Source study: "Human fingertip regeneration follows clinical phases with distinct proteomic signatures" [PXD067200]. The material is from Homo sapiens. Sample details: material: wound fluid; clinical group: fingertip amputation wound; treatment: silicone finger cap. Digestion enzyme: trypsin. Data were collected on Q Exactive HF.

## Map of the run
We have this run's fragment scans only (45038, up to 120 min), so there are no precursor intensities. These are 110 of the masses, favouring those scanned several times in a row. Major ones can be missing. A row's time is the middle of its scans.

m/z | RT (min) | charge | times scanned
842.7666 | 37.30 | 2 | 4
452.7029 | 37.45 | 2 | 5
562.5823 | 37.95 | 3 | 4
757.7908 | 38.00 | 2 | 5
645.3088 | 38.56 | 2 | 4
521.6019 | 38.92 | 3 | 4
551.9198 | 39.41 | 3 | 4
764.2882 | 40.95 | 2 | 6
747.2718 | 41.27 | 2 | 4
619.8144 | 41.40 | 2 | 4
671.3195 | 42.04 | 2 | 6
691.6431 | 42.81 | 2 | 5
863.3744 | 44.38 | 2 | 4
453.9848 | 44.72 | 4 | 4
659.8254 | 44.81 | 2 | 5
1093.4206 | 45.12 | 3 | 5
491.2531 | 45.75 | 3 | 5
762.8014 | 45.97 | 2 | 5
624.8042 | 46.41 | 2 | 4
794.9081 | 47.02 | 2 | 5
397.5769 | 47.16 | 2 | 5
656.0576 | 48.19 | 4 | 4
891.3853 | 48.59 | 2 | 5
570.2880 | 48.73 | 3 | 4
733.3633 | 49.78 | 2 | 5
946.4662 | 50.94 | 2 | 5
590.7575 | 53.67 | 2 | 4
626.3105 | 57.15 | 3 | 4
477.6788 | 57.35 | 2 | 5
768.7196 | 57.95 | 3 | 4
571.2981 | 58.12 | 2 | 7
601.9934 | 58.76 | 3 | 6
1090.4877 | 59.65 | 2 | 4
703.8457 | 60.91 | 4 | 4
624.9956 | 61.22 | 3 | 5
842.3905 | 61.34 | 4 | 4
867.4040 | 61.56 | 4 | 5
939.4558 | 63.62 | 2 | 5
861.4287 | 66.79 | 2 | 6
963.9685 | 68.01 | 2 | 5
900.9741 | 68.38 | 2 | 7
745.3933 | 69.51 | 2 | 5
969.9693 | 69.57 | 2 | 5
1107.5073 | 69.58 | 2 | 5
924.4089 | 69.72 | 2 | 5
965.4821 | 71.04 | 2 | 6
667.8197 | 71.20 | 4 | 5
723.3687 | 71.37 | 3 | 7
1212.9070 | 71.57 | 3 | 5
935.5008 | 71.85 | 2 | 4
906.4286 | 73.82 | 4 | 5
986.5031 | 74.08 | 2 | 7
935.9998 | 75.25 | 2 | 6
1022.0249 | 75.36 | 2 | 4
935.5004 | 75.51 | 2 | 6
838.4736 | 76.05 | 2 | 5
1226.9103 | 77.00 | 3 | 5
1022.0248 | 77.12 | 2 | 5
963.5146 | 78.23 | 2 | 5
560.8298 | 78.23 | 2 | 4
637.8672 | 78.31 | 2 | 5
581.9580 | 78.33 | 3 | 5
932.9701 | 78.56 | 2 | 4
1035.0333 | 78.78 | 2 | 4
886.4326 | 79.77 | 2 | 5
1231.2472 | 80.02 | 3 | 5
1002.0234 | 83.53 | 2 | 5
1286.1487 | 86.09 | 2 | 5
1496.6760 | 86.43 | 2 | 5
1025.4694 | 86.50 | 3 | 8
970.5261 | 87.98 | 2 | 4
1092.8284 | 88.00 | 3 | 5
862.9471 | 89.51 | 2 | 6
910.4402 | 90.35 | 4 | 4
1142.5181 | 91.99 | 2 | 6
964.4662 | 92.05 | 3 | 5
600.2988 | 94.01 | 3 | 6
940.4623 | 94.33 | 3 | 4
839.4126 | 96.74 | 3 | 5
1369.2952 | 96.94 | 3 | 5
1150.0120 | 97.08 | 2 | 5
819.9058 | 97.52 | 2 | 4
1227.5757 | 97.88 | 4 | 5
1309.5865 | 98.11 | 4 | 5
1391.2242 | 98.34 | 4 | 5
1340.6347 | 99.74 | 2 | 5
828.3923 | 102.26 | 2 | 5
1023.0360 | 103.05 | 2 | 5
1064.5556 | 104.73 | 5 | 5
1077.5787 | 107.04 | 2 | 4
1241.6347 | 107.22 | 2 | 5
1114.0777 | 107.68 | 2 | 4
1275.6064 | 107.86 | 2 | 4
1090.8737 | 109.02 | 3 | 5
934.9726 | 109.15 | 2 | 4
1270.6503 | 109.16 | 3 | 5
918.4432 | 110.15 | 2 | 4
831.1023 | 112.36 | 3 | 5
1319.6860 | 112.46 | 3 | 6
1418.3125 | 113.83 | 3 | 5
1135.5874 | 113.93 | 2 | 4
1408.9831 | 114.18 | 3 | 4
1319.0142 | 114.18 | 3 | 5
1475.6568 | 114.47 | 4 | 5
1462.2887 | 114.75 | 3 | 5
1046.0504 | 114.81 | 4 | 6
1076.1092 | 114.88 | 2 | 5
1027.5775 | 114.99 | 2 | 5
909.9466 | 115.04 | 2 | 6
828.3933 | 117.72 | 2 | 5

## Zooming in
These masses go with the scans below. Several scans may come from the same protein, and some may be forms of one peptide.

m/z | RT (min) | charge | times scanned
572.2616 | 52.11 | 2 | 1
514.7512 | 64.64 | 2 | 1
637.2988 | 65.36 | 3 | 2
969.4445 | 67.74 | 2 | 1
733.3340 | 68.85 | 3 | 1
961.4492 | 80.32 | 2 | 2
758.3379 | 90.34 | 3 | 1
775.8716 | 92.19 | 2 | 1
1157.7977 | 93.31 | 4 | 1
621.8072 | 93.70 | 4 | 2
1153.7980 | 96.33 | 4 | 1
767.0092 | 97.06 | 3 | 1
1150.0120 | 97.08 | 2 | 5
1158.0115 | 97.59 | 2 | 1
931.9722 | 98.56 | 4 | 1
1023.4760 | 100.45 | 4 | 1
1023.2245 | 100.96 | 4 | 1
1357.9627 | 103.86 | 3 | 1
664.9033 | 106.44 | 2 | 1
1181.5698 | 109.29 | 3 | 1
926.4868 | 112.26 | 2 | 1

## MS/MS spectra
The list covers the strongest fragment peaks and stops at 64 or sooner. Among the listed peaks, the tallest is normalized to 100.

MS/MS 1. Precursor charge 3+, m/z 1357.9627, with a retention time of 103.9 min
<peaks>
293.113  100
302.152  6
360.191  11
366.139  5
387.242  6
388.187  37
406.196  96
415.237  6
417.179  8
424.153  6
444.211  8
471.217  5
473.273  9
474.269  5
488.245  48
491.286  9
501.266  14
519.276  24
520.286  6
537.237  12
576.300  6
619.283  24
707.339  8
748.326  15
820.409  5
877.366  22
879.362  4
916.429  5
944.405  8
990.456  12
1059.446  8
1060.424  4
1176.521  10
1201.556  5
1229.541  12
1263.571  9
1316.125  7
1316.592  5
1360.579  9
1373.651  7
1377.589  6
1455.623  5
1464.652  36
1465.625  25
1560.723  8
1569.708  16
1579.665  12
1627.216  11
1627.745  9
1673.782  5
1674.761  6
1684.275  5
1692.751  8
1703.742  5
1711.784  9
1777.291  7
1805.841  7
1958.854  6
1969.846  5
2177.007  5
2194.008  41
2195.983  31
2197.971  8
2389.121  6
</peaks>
Leading candidate: EYLIMGLDGATYDLEGHPQYLLDSNSWIEEMPSER
Reliability: 0.99
Assigned peaks:
b2 293.113
b3 406.196
y4 488.245
y18 2194.008
b3-H2O 388.187
y12 1464.652
y5 619.283
b4 519.276
y7 877.366
y6 748.326
b4-H2O 501.266
y13 1579.665
y8 990.456
y9 1176.521
y11-NH3 1360.579
a4 491.286
y30++ 1711.784
y10 1263.571
b6 707.339
y14 1692.751
int(MGLD) 417.179
y27-NH3++ 1560.723
y31++ 1777.291
y15 1805.841
y14-H2O 1674.761
int(IMG) 302.152
y11 1377.589
int(LIMG) 415.237
y18-NH3 2177.007
y4-NH3 471.217

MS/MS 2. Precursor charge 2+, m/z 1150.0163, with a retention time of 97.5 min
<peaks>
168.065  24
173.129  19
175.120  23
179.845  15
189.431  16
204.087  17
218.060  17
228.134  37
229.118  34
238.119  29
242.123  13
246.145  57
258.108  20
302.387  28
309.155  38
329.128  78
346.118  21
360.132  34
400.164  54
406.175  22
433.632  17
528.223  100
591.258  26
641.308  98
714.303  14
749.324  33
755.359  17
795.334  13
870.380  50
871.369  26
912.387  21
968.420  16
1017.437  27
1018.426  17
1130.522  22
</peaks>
Leading candidate: (+26)-AAC(cam)AQLNDFLQEYGTQGC(cam)QV
Reliability: 0.90
Assigned peaks:
b5 528.223
b6 641.308
b3 329.128
y2 246.145
b4 400.164
b8 870.380
y2-H2O 228.134
y2-NH3 229.118
int(C(cam)AQ) 360.132
y7 749.324
b9 1017.437
y5 591.258
b10 1130.522
y3 406.175
int(QGC(cam)) 346.118
y8 912.387
int(QE) 258.108
b7 755.359
int(GC(cam)) 218.060

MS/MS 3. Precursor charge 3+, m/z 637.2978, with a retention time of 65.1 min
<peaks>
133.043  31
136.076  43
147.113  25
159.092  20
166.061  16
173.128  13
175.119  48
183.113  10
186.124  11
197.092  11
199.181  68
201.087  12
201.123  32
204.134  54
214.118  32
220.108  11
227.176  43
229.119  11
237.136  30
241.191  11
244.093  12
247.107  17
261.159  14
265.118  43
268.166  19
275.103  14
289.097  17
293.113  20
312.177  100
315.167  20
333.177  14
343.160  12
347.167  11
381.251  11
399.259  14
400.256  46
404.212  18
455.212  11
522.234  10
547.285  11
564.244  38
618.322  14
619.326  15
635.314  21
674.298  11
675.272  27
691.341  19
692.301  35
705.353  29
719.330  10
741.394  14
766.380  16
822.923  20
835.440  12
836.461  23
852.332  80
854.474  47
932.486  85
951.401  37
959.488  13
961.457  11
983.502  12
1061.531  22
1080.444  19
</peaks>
Leading candidate: LLATLC(cam)SAEVC(cam)QC(cam)AEGK
Reliability: 0.99
Assigned peaks:
y7 852.332
a2 199.181
y2 204.134
b2 227.176
y5 564.244
y8 951.401
y6 692.301
Imm-C(cam) 133.043
y6-NH3 675.272
y1 147.113
y3-H2O 315.167
y9 1080.444
y4 404.212
b7-H2O 741.394
y3 333.177
b4 399.259
b9 959.488
y6-H2O 674.298
y2-H2O 186.124
b4-H2O 381.251
Apparently also in the isolation window: VNEPSILEMSR (2+), giving y1 175.119, b2 214.118, b3 343.160, y4 522.234, y5 635.314, y8 932.486, y9 1061.531

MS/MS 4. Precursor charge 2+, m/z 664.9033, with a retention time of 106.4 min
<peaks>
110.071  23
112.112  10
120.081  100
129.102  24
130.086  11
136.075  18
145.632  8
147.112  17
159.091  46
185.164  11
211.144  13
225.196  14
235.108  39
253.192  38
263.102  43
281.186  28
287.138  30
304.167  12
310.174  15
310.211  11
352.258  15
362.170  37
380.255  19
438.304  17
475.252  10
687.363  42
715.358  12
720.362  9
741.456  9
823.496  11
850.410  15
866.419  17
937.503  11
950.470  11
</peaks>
Leading candidate: (ac)-GYVIIKPLVWV
Reliability: 0.90
Assigned peaks:
Imm-W 159.091
b2 263.102
a2 235.108
b3 362.170
Imm-Y 136.075
int(KPLV) 438.304
y2 304.167
int(PLV) 310.211
b4 475.252
y6 741.456

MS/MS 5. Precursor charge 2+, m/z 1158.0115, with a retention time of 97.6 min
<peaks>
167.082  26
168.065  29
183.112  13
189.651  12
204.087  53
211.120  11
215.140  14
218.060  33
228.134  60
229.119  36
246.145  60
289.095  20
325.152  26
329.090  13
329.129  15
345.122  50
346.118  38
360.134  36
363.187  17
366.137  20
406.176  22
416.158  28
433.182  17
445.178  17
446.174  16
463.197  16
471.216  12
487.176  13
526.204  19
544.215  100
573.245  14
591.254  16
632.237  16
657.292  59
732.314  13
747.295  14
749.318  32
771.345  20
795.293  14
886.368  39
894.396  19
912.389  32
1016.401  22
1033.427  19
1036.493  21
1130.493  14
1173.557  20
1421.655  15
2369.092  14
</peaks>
Against scan 2, the neutral mass is about 15.99 Da heavier. Recurring here: that scan's y2, y3, y5, y7 and y8. Moved by the same mass: that scan's b3 to 345.122, b4 to 416.158, b5 to 544.215, b6 to 657.292, b7 to 771.345.
Leading candidate: (ac)-AAC(cam)AQLNDFLQEYGTQGC(cam)QV
Reliability: 0.90
Assigned peaks:
b5 544.215
y2-H2O 228.134
y2 246.145
b6 657.292
b3 345.122
b8 886.368
int(QGC(cam)) 346.118
y2-NH3 229.119
int(C(cam)AQ) 360.134
int(GC(cam)) 218.060
y7 749.318
y8 912.389
b4 416.158
b2-H2O 167.082
y3 406.176
b9-NH3 1016.401
b7 771.345
int(C(cam)Q) 289.095
b5-H2O 526.204
b9 1033.427
y5 591.254
y4-NH3 446.174
y4 463.197
int(QLND) 471.216

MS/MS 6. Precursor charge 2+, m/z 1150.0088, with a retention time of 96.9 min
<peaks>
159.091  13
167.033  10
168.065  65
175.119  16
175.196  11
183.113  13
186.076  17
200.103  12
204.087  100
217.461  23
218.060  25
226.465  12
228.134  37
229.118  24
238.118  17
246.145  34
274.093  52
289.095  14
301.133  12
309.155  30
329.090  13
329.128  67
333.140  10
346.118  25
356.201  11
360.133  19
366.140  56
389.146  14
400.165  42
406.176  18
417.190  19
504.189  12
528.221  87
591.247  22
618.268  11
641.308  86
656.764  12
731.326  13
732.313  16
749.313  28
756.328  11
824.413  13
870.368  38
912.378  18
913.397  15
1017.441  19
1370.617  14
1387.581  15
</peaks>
Same precursor as scan 2. Recurring here: that scan's b6, b8, b9, y2, y3, y5, y7 and y8.
Leading candidate: (+26)-AAC(cam)AQLNDFLQEYGTQGC(cam)QV
Reliability: 0.90
Assigned peaks:
b5 528.221
b6 641.308
b3 329.128
b4 400.165
b8 870.368
y2-H2O 228.134
y2 246.145
y7 749.313
int(GC(cam)) 218.060
int(QGC(cam)) 346.118
y2-NH3 229.118
y5 591.247
int(C(cam)AQ) 360.133
b9 1017.441
y3 406.176
y8 912.378
int(C(cam)Q) 289.095
b12-NH3 1370.617
y3-NH3 389.146
y7-H2O 731.326
a3 301.133
int(AQ) 200.103

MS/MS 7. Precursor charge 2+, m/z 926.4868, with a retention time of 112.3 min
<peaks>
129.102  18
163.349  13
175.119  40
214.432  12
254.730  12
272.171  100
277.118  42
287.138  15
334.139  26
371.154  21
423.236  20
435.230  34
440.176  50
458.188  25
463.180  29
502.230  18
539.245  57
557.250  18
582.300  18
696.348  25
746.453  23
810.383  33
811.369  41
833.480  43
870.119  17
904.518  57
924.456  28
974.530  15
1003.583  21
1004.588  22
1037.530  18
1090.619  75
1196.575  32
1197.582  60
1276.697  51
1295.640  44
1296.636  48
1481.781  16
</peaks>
Leading candidate: DAFELWSVASPLIFTR
Reliability: 0.99
Assigned peaks:
y10 1090.619
y8 904.518
y11 1276.697
y7 833.480
y1 175.119
b4 463.180
b3 334.139
y6 746.453
y9 M+1 1004.588
y9 1003.583
y3 423.236

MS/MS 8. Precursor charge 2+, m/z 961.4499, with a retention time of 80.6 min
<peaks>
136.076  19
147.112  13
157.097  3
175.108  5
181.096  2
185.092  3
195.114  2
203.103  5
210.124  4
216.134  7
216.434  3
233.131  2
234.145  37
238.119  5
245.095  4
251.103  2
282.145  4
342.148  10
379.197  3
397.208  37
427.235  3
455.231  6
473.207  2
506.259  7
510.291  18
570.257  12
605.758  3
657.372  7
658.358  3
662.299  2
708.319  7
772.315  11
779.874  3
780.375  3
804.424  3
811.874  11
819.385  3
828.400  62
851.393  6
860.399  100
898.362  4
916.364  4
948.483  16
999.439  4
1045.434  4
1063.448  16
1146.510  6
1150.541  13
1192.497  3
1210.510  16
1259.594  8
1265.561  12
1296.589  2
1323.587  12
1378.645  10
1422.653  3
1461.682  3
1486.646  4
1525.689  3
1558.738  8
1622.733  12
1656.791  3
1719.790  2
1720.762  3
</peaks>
Leading candidate: TTPPM(ox)LDSDGSFFLYSK
Reliability: 0.99
Assigned peaks:
y15++ 860.399
y15-CH4SO++ 828.400
y2 234.145
b4 397.208
Imm-Y 136.076
y4 510.291
y8 948.483
y1 147.112
y10 1150.541
y14 1622.733
int(PPM(ox)LD) 570.257
y11 1265.561
y14++ 811.874
y12 1378.645
int(PPM(ox)) 342.148
y14-CH4SO 1558.738
y2-H2O 216.134
y15-H2O++ 851.393
int(PPM(ox)L) 455.231
a2 175.108
b2 203.103
int(PM(ox)) 245.095
b3-H2O 282.145
b2-H2O 185.092
y6 804.424
b4-H2O 379.197
y13-CH4SO 1461.682
b14 1525.689
y14-CH4SO++ M+1 780.375
y14-CH4SO++ 779.874
int(YS) 251.103
y15 1719.790
int(PM(ox)LD) 473.207
int(PP) 195.114

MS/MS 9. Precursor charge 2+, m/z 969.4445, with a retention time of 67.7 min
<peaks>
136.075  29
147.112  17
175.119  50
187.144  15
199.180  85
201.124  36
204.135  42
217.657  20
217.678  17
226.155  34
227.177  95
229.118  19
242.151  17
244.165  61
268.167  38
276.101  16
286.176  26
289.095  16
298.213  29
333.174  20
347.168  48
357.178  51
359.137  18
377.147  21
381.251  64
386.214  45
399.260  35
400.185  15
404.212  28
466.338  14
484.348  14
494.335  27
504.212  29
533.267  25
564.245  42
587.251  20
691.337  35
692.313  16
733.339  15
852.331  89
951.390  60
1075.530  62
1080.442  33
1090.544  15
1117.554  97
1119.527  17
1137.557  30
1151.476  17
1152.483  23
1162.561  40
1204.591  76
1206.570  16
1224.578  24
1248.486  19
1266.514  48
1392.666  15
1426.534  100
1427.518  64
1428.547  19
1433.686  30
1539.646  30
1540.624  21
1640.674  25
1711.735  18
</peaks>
Relative to scan 3, the neutral mass is about 28.00 Da heavier. Recurring here: that scan's y2, y3, y4, y5, y6, y7, y8 and y9.
Leading candidate: LLATLC(cam)S(fo)AEVC(cam)QC(cam)AEGK
Reliability: 0.90
Assigned peaks:
y12 1426.534
b2 227.177
y7 852.331
a2 199.180
b4-H2O 381.251
y8 951.390
y11 1266.514
y5 564.245
y2 204.135
int(LAT-H2O) 268.167
int(EV-CO) 201.124
b4 399.260
y9 1080.442
y13 1539.646
b3 298.213
y4 404.212
b5-H2O 494.335
int(LAT) 286.176
y14 1640.674
y10 M+1 1152.483
y3 333.174
int(EV) 229.118
y11-H2O 1248.486
y15 1711.735
y10 1151.476
y1 147.112
int(C(cam)Q) 289.095
y6 692.313

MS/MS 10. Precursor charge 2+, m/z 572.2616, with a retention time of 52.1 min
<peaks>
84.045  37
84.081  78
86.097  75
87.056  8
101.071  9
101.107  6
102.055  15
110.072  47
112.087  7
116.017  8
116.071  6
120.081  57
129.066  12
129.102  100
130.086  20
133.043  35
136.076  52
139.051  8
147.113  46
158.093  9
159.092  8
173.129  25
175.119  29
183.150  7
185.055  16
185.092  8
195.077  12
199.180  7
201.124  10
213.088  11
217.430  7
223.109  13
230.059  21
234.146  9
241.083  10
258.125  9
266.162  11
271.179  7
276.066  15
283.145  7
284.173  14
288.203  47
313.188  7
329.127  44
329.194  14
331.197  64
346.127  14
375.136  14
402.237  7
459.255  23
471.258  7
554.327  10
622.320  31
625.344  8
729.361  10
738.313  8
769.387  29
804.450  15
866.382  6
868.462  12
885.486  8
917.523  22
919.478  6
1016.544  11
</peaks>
Leading candidate: C(cam)S(fo)VFYGAPSK
Reliability: 0.45
Other contenders: (fo)-C(cam)SVFYGAPSK, 0.45
Assigned peaks (best match):
y1-H2O 129.102
Imm-K-NH3 84.081
y3 331.197
Imm-F 120.081
Imm-Y 136.076
y1 147.113
a1 133.043
y6 622.320
y7 769.387
y5 459.255
y1-NH3 130.086
b2 276.066
b3 375.136
y8 868.462
y2 234.146
y3-H2O 313.188
y4 402.237
Imm-K 101.107

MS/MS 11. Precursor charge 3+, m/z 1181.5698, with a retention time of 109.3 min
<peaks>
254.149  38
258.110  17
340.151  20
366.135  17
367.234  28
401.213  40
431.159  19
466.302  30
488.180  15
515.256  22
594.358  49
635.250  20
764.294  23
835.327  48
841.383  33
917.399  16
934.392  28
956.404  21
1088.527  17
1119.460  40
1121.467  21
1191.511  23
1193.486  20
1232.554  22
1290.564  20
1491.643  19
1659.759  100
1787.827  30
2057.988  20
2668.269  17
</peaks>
Leading candidate: (ac)-EC(cam)VGFEAVQEVPVGLVQPASATLYDYYNPER
Reliability: 0.90
Assigned peaks:
y14 1659.759
int(PVGLVQ) 594.358
b7 835.327
y3 401.213
y8 1119.460
int(PVG) 254.149
y6 841.383
int(PVGLV) 466.302
y15 1787.827
b8 934.392
int(PVGL) 367.234
b6 764.294
y4 515.256
y9 1232.554
y7 956.404
b5 635.250
b11 1290.564
b3 431.159
int(QE) 258.110
b4 488.180

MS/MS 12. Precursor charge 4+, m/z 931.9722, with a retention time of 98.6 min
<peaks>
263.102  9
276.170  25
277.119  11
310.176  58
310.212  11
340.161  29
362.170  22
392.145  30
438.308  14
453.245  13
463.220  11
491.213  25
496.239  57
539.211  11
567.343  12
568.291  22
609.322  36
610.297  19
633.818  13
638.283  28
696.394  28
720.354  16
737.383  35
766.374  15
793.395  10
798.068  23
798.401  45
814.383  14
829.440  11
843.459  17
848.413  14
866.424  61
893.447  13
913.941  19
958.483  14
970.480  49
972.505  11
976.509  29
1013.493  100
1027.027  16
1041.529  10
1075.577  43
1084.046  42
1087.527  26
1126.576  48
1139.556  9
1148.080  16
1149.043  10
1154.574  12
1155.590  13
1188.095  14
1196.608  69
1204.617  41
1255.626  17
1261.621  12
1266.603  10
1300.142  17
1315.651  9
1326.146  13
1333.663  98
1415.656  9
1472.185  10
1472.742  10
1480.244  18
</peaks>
Leading candidate: not identified

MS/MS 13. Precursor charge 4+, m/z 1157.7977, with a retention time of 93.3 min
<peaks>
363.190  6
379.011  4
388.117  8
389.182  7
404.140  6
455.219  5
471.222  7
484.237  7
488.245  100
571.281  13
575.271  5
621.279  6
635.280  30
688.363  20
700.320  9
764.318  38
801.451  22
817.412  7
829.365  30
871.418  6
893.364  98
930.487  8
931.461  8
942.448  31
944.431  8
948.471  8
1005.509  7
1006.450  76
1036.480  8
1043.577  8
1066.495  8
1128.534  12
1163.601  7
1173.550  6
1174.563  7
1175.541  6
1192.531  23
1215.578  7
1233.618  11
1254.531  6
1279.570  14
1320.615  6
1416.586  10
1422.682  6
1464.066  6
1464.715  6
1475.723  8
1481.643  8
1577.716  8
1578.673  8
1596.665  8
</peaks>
Leading candidate: LEPGKEYLIM(ox)GLDGATYDLEGHPQYLLDSNSWIEEM(ox)PSER
Reliability: 0.90
Assigned peaks:
y4 488.245
y7 893.364
y8 1006.450
y6 764.318
y8-CH4SO 942.448
y7-CH4SO 829.365
y5 635.280
y9 1192.531
int(PGKEYL) 688.363
y10 1279.570
y5-CH4SO 571.281
y9-CH4SO 1128.534
y6-CH4SO 700.320
b9 1043.577
b13 1475.723
b8 930.487
int(PQY) 389.182
y4-NH3 471.222
b7 817.412
int(DSNS) 404.140

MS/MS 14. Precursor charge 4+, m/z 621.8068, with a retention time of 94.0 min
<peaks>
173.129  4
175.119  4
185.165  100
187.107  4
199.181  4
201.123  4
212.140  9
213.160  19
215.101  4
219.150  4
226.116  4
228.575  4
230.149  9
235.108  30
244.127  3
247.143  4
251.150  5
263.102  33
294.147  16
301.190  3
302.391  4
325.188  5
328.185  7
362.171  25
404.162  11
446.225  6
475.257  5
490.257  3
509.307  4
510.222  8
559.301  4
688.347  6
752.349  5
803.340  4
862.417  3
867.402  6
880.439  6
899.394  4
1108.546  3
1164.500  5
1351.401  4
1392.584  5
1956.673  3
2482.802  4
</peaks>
Leading candidate: LVDFVIHFM(ox)EEIDKEISEM(ox)K
Reliability: 0.90
Assigned peaks:
a2 185.165
int(DF) 263.102
int(DF-CO) 235.108
int(VDF) 362.171
b2 213.160
y2 294.147
y2-CH4SO 230.149
y4 510.222
b3 328.185
y6-CH4SO 688.347
y14-CH4SO++ 867.402
y4-CH4SO 446.225
y7 880.439
y6 752.349
int(IH) 251.150
b4 475.257
int(FV-CO) 219.150
int(VD) 215.101
int(IS) 201.123
y14++ 899.394
int(VD-CO) 187.107
int(FV) 247.143
int(IS-CO) 173.129
y9 1108.546
int(DK) 244.127
y7-H2O 862.417

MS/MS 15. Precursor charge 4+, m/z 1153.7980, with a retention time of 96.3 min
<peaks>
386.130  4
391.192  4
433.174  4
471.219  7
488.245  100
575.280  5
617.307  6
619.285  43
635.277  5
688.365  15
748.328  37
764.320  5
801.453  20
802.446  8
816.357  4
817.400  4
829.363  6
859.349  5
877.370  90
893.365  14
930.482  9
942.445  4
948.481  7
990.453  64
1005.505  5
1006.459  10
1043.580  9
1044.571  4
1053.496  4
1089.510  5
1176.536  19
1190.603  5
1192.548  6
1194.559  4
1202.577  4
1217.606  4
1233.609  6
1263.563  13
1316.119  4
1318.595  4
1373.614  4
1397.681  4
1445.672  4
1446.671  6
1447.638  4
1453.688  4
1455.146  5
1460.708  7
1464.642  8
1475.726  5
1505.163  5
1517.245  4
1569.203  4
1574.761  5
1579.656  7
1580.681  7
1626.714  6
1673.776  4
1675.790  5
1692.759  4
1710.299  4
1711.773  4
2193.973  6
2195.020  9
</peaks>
Against scan 13, this peptide measures about 16.00 Da lighter. Recurring here: scan 13's b7, b8, b9, b13 and y4. Moved by the same mass: scan 13's y5 to 619.285, y6 to 748.328, y7 to 877.370, y8 to 990.453, y9 to 1176.536.
Leading candidate: LEPGKEYLIM(ox)GLDGATYDLEGHPQYLLDSNSWIEEMPSER
Reliability: 0.98
Assigned peaks:
y4 488.245
y7 877.370
y8 990.453
y5 619.285
y6 748.328
y9 1176.536
int(PGKEYL) 688.365
y10 1263.563
b9 1043.580
b8 930.482
y12 1464.642
b26++ 1460.708
y13 1579.656
y4-NH3 471.219
y18 2193.973
y28++ 1626.714
b28++ 1574.761
b13 1475.726
int(PGKEY) 575.280
y7-H2O 859.349
y25++ 1505.163
b10 1190.603
y24-H2O++ 1445.672
int(M(ox)GLD) 433.174
b27++ 1517.245
b7 817.400
b31-NH3++ 1710.299
y14 1692.759
y27++ 1569.203
y30++ 1711.773
y3 391.192
y12-NH3 1447.638
y20++ 1194.559

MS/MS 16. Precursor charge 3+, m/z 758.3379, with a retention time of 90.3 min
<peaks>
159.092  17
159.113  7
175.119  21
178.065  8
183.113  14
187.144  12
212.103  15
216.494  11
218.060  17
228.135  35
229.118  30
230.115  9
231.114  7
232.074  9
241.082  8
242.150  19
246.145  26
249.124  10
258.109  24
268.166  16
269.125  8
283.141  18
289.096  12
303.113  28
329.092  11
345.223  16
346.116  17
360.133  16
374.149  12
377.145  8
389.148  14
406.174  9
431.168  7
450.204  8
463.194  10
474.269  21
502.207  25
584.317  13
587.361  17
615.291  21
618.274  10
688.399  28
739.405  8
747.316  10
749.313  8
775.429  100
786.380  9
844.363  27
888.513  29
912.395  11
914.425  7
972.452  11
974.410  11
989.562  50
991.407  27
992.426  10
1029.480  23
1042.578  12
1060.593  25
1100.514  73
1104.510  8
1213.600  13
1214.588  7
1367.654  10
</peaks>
Relative to scan 6, this peptide measures about 26.01 Da lighter. Shared peaks include that scan's y2, y3, y7 and y8. Shifted by that mass: that scan's b3 to 303.113, b4 to 374.149, b5 to 502.207, b6 to 615.291, b8 to 844.363.
Leading candidate: AAC(cam)AQLNDFLQEYGTQGC(cam)QV
Reliability: 0.99
Assigned peaks:
y2-H2O 228.135
y2-NH3 229.118
b3 303.113
b8 844.363
y2 246.145
b5 502.207
b6 615.291
int(QGC(cam)) 346.116
int(C(cam)AQ) 360.133
y3-NH3 389.148
b4 374.149
y8 912.395
b9-NH3 974.410
y4 463.194
y3 406.174
b10 1104.510
y7 749.313
int(NDF) 377.145
int(AC(cam)AQ) 431.168

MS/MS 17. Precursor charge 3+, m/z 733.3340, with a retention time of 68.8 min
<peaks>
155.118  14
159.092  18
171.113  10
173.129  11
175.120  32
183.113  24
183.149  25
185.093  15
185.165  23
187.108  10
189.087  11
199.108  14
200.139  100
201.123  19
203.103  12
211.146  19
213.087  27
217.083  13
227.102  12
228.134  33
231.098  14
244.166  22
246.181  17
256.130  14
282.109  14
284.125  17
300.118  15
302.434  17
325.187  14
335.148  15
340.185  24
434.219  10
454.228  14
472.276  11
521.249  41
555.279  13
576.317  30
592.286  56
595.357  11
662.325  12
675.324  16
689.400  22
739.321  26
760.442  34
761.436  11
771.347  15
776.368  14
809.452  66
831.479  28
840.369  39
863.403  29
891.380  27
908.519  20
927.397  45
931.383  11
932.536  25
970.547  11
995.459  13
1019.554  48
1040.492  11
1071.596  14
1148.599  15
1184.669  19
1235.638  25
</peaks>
Leading candidate: NLPIENTTDC(cam)LSTM(ox)ASVC(cam)R
Reliability: 0.99
Assigned peaks:
a2 200.139
y5 592.286
y8 927.397
y4 521.249
y7 840.369
b2 228.134
y1 175.120
y8-CH4SO 863.403
y6 739.321
int(PIE) 340.185
y6-CH4SO 675.324
y2 335.148
b3 325.187
y7-CH4SO 776.368
int(PIEN) 454.228
int(PIENT) 555.279
y9 1040.492
y3 434.219

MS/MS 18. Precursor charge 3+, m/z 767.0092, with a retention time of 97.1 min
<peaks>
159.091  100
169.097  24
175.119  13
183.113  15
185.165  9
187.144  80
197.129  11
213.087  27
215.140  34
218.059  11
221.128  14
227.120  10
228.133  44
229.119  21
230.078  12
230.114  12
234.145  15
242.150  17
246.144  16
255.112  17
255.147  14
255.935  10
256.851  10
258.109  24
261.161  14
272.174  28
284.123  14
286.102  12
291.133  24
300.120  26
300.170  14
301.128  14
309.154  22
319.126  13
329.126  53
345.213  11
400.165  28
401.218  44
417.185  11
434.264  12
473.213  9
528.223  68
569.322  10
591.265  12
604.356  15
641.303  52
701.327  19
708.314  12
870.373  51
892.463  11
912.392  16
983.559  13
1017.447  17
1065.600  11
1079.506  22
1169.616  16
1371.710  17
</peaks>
The same neutral mass as scan 6, at another charge and at about the same time. The peaks in common include that scan's b3, b4, b5, b6, b8, b9, y2 and y8.
Leading candidate: (+26)-AAC(cam)AQLNDFLQEYGTQGC(cam)QV
Reliability: 0.90
Assigned peaks:
b5 528.223
b3 329.126
b6 641.303
b8 870.373
y2-H2O 228.133
b4 400.165
b2 169.097
y2-NH3 229.119
b9 1017.447
y8 912.392
y2 246.144
a3 301.128
y5 591.265

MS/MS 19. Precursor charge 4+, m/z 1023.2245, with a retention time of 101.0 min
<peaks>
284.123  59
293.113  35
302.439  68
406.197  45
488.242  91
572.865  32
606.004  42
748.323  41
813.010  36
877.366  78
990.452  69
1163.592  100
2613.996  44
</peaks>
Leading candidate: EYLIM(ox)GLDGATYDLEGHPQYLLDSNSWIEEMPSER selected as M+2
Reliability: 0.45
Other contenders: EYLIMGLDGATYDLEGHPQYLLDSNSW(ox)IEEMPSER selected as M+2, 0.10
Assigned peaks (best match):
y4 488.242
y7 877.366
y8 990.452
b3 406.197
y6 748.323
b2 293.113

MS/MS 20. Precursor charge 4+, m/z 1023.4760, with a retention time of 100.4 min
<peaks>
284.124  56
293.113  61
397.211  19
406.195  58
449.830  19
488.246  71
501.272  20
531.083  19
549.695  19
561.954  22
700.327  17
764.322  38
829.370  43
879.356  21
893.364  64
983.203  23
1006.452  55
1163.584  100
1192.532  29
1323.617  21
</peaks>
Leading candidate: EYLIMGLDGATYDLEGHPQYLLDSNSWIEEM(ox)PSER selected as M+3
Reliability: 0.60
Assigned peaks:
y4 488.246
y7 893.364
b2 293.113
b3 406.195
y8 1006.452
y7-CH4SO 829.370
y6 764.322
y9 1192.532
y22++ 1323.617
b4-H2O 501.272
y6-CH4SO 700.327

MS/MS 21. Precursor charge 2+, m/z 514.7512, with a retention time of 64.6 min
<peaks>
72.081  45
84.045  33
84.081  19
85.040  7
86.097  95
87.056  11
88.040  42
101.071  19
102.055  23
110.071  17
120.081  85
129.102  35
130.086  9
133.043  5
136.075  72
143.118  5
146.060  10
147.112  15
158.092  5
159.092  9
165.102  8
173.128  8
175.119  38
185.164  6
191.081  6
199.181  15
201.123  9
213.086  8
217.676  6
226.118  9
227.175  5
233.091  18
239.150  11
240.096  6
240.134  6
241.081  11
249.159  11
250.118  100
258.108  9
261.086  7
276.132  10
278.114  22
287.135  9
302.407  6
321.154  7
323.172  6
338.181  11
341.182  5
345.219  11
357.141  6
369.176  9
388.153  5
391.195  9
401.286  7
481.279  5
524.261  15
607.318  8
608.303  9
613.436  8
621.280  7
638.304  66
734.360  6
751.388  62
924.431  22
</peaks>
Leading candidate: NYLNWYR
Reliability: 0.99
Assigned peaks:
a2 250.118
Imm-L/I 86.097
Imm-Y 136.075
y4 638.304
y5 751.388
y1 175.119
b2 278.114
y3 524.261
y2 338.181
a1 87.056
b3 391.195
Imm-W 159.092
y4-NH3 621.280
y2-NH3 321.154
b2-NH3 261.086
y5-NH3 734.360
y1-NH3 158.092

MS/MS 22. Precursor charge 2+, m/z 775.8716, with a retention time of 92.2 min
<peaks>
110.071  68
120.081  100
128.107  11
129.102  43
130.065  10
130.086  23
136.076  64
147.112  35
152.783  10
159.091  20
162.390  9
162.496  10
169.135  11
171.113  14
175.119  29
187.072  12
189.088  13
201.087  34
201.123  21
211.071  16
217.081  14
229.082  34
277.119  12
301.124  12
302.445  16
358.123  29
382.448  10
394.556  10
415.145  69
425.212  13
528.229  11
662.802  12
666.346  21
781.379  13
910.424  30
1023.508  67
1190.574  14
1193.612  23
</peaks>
Leading candidate: (ac)-DAEGILEDLQSYR
Reliability: 0.80
Assigned peaks:
b4 415.145
y8 1023.508
Imm-Y 136.076
a2 201.087
b2 229.082
y7 910.424
b3 358.123
y1 175.119
y10 1193.612
b2-H2O 211.071
int(GI) 171.113
y3 425.212
y6 781.379
int(EG) 187.072
b5 528.229

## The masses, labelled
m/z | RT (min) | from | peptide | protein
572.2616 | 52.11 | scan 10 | C(cam)S(fo)VFYGAPSK (site uncertain) | C4B (or a close relative)
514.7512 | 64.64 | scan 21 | NYLNWYR | -
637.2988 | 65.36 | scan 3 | LLATLC(cam)SAEVC(cam)QC(cam)AEGK | C4B (or a close relative)
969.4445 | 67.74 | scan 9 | LLATLC(cam)S(fo)AEVC(cam)QC(cam)AEGK | C4B (or a close relative)
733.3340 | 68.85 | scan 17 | NLPIENTTDC(cam)LSTM(ox)ASVC(cam)R | CYRIB
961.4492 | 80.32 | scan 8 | TTPPM(ox)LDSDGSFFLYSK | IGHG2 (or a close relative)
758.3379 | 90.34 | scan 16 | AAC(cam)AQLNDFLQEYGTQGC(cam)QV | C4B (or a close relative)
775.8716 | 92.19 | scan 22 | (ac)-DAEGILEDLQSYR (uncertain) | CYRIB, if the peptide is right
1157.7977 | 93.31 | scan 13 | LEPGKEYLIM(ox)GLDGATYDLEGHPQYLLDSNSWIEEM(ox)PSER | C4B (or a close relative)
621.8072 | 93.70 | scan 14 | LVDFVIHFM(ox)EEIDKEISEM(ox)K | ARPC4
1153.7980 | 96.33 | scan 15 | LEPGKEYLIM(ox)GLDGATYDLEGHPQYLLDSNSWIEEMPSER | C4B (or a close relative)
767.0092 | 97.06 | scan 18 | (+26)-AAC(cam)AQLNDFLQEYGTQGC(cam)QV | C4B (or a close relative)
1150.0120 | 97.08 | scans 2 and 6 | (+26)-AAC(cam)AQLNDFLQEYGTQGC(cam)QV | C4B (or a close relative)
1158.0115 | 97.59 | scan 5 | (ac)-AAC(cam)AQLNDFLQEYGTQGC(cam)QV | C4B (or a close relative)
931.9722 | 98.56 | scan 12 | no label | -
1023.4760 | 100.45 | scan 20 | EYLIMGLDGATYDLEGHPQYLLDSNSWIEEM(ox)PSER selected as M+3 (uncertain) | C4B (or a close relative), if the peptide is right
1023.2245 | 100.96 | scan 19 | EYLIM(ox)GLDGATYDLEGHPQYLLDSNSWIEEMPSER selected as M+2 (only a guess) | C4B (or a close relative), if the peptide is right
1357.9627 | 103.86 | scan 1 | EYLIMGLDGATYDLEGHPQYLLDSNSWIEEMPSER | C4B (or a close relative)
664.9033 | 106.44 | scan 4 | (ac)-GYVIIKPLVWV | APCS
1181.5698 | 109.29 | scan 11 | (ac)-EC(cam)VGFEAVQEVPVGLVQPASATLYDYYNPER | C4B (or a close relative)
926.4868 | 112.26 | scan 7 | DAFELWSVASPLIFTR | MMP8

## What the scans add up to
- Scans 1, 2, 3, 5, 6, 9, 10, 11, 13, 15, 16 and 18: 6 peptides of Complement C4-B (C4B, P0C0L5). These scans cover residues 1534-1564, 1566-1575, 1578-1594, 1677-1716 and 1725-1744 of its 1744 residues. Each could also come from a close relative. Scans 19 and 20 may belong here too.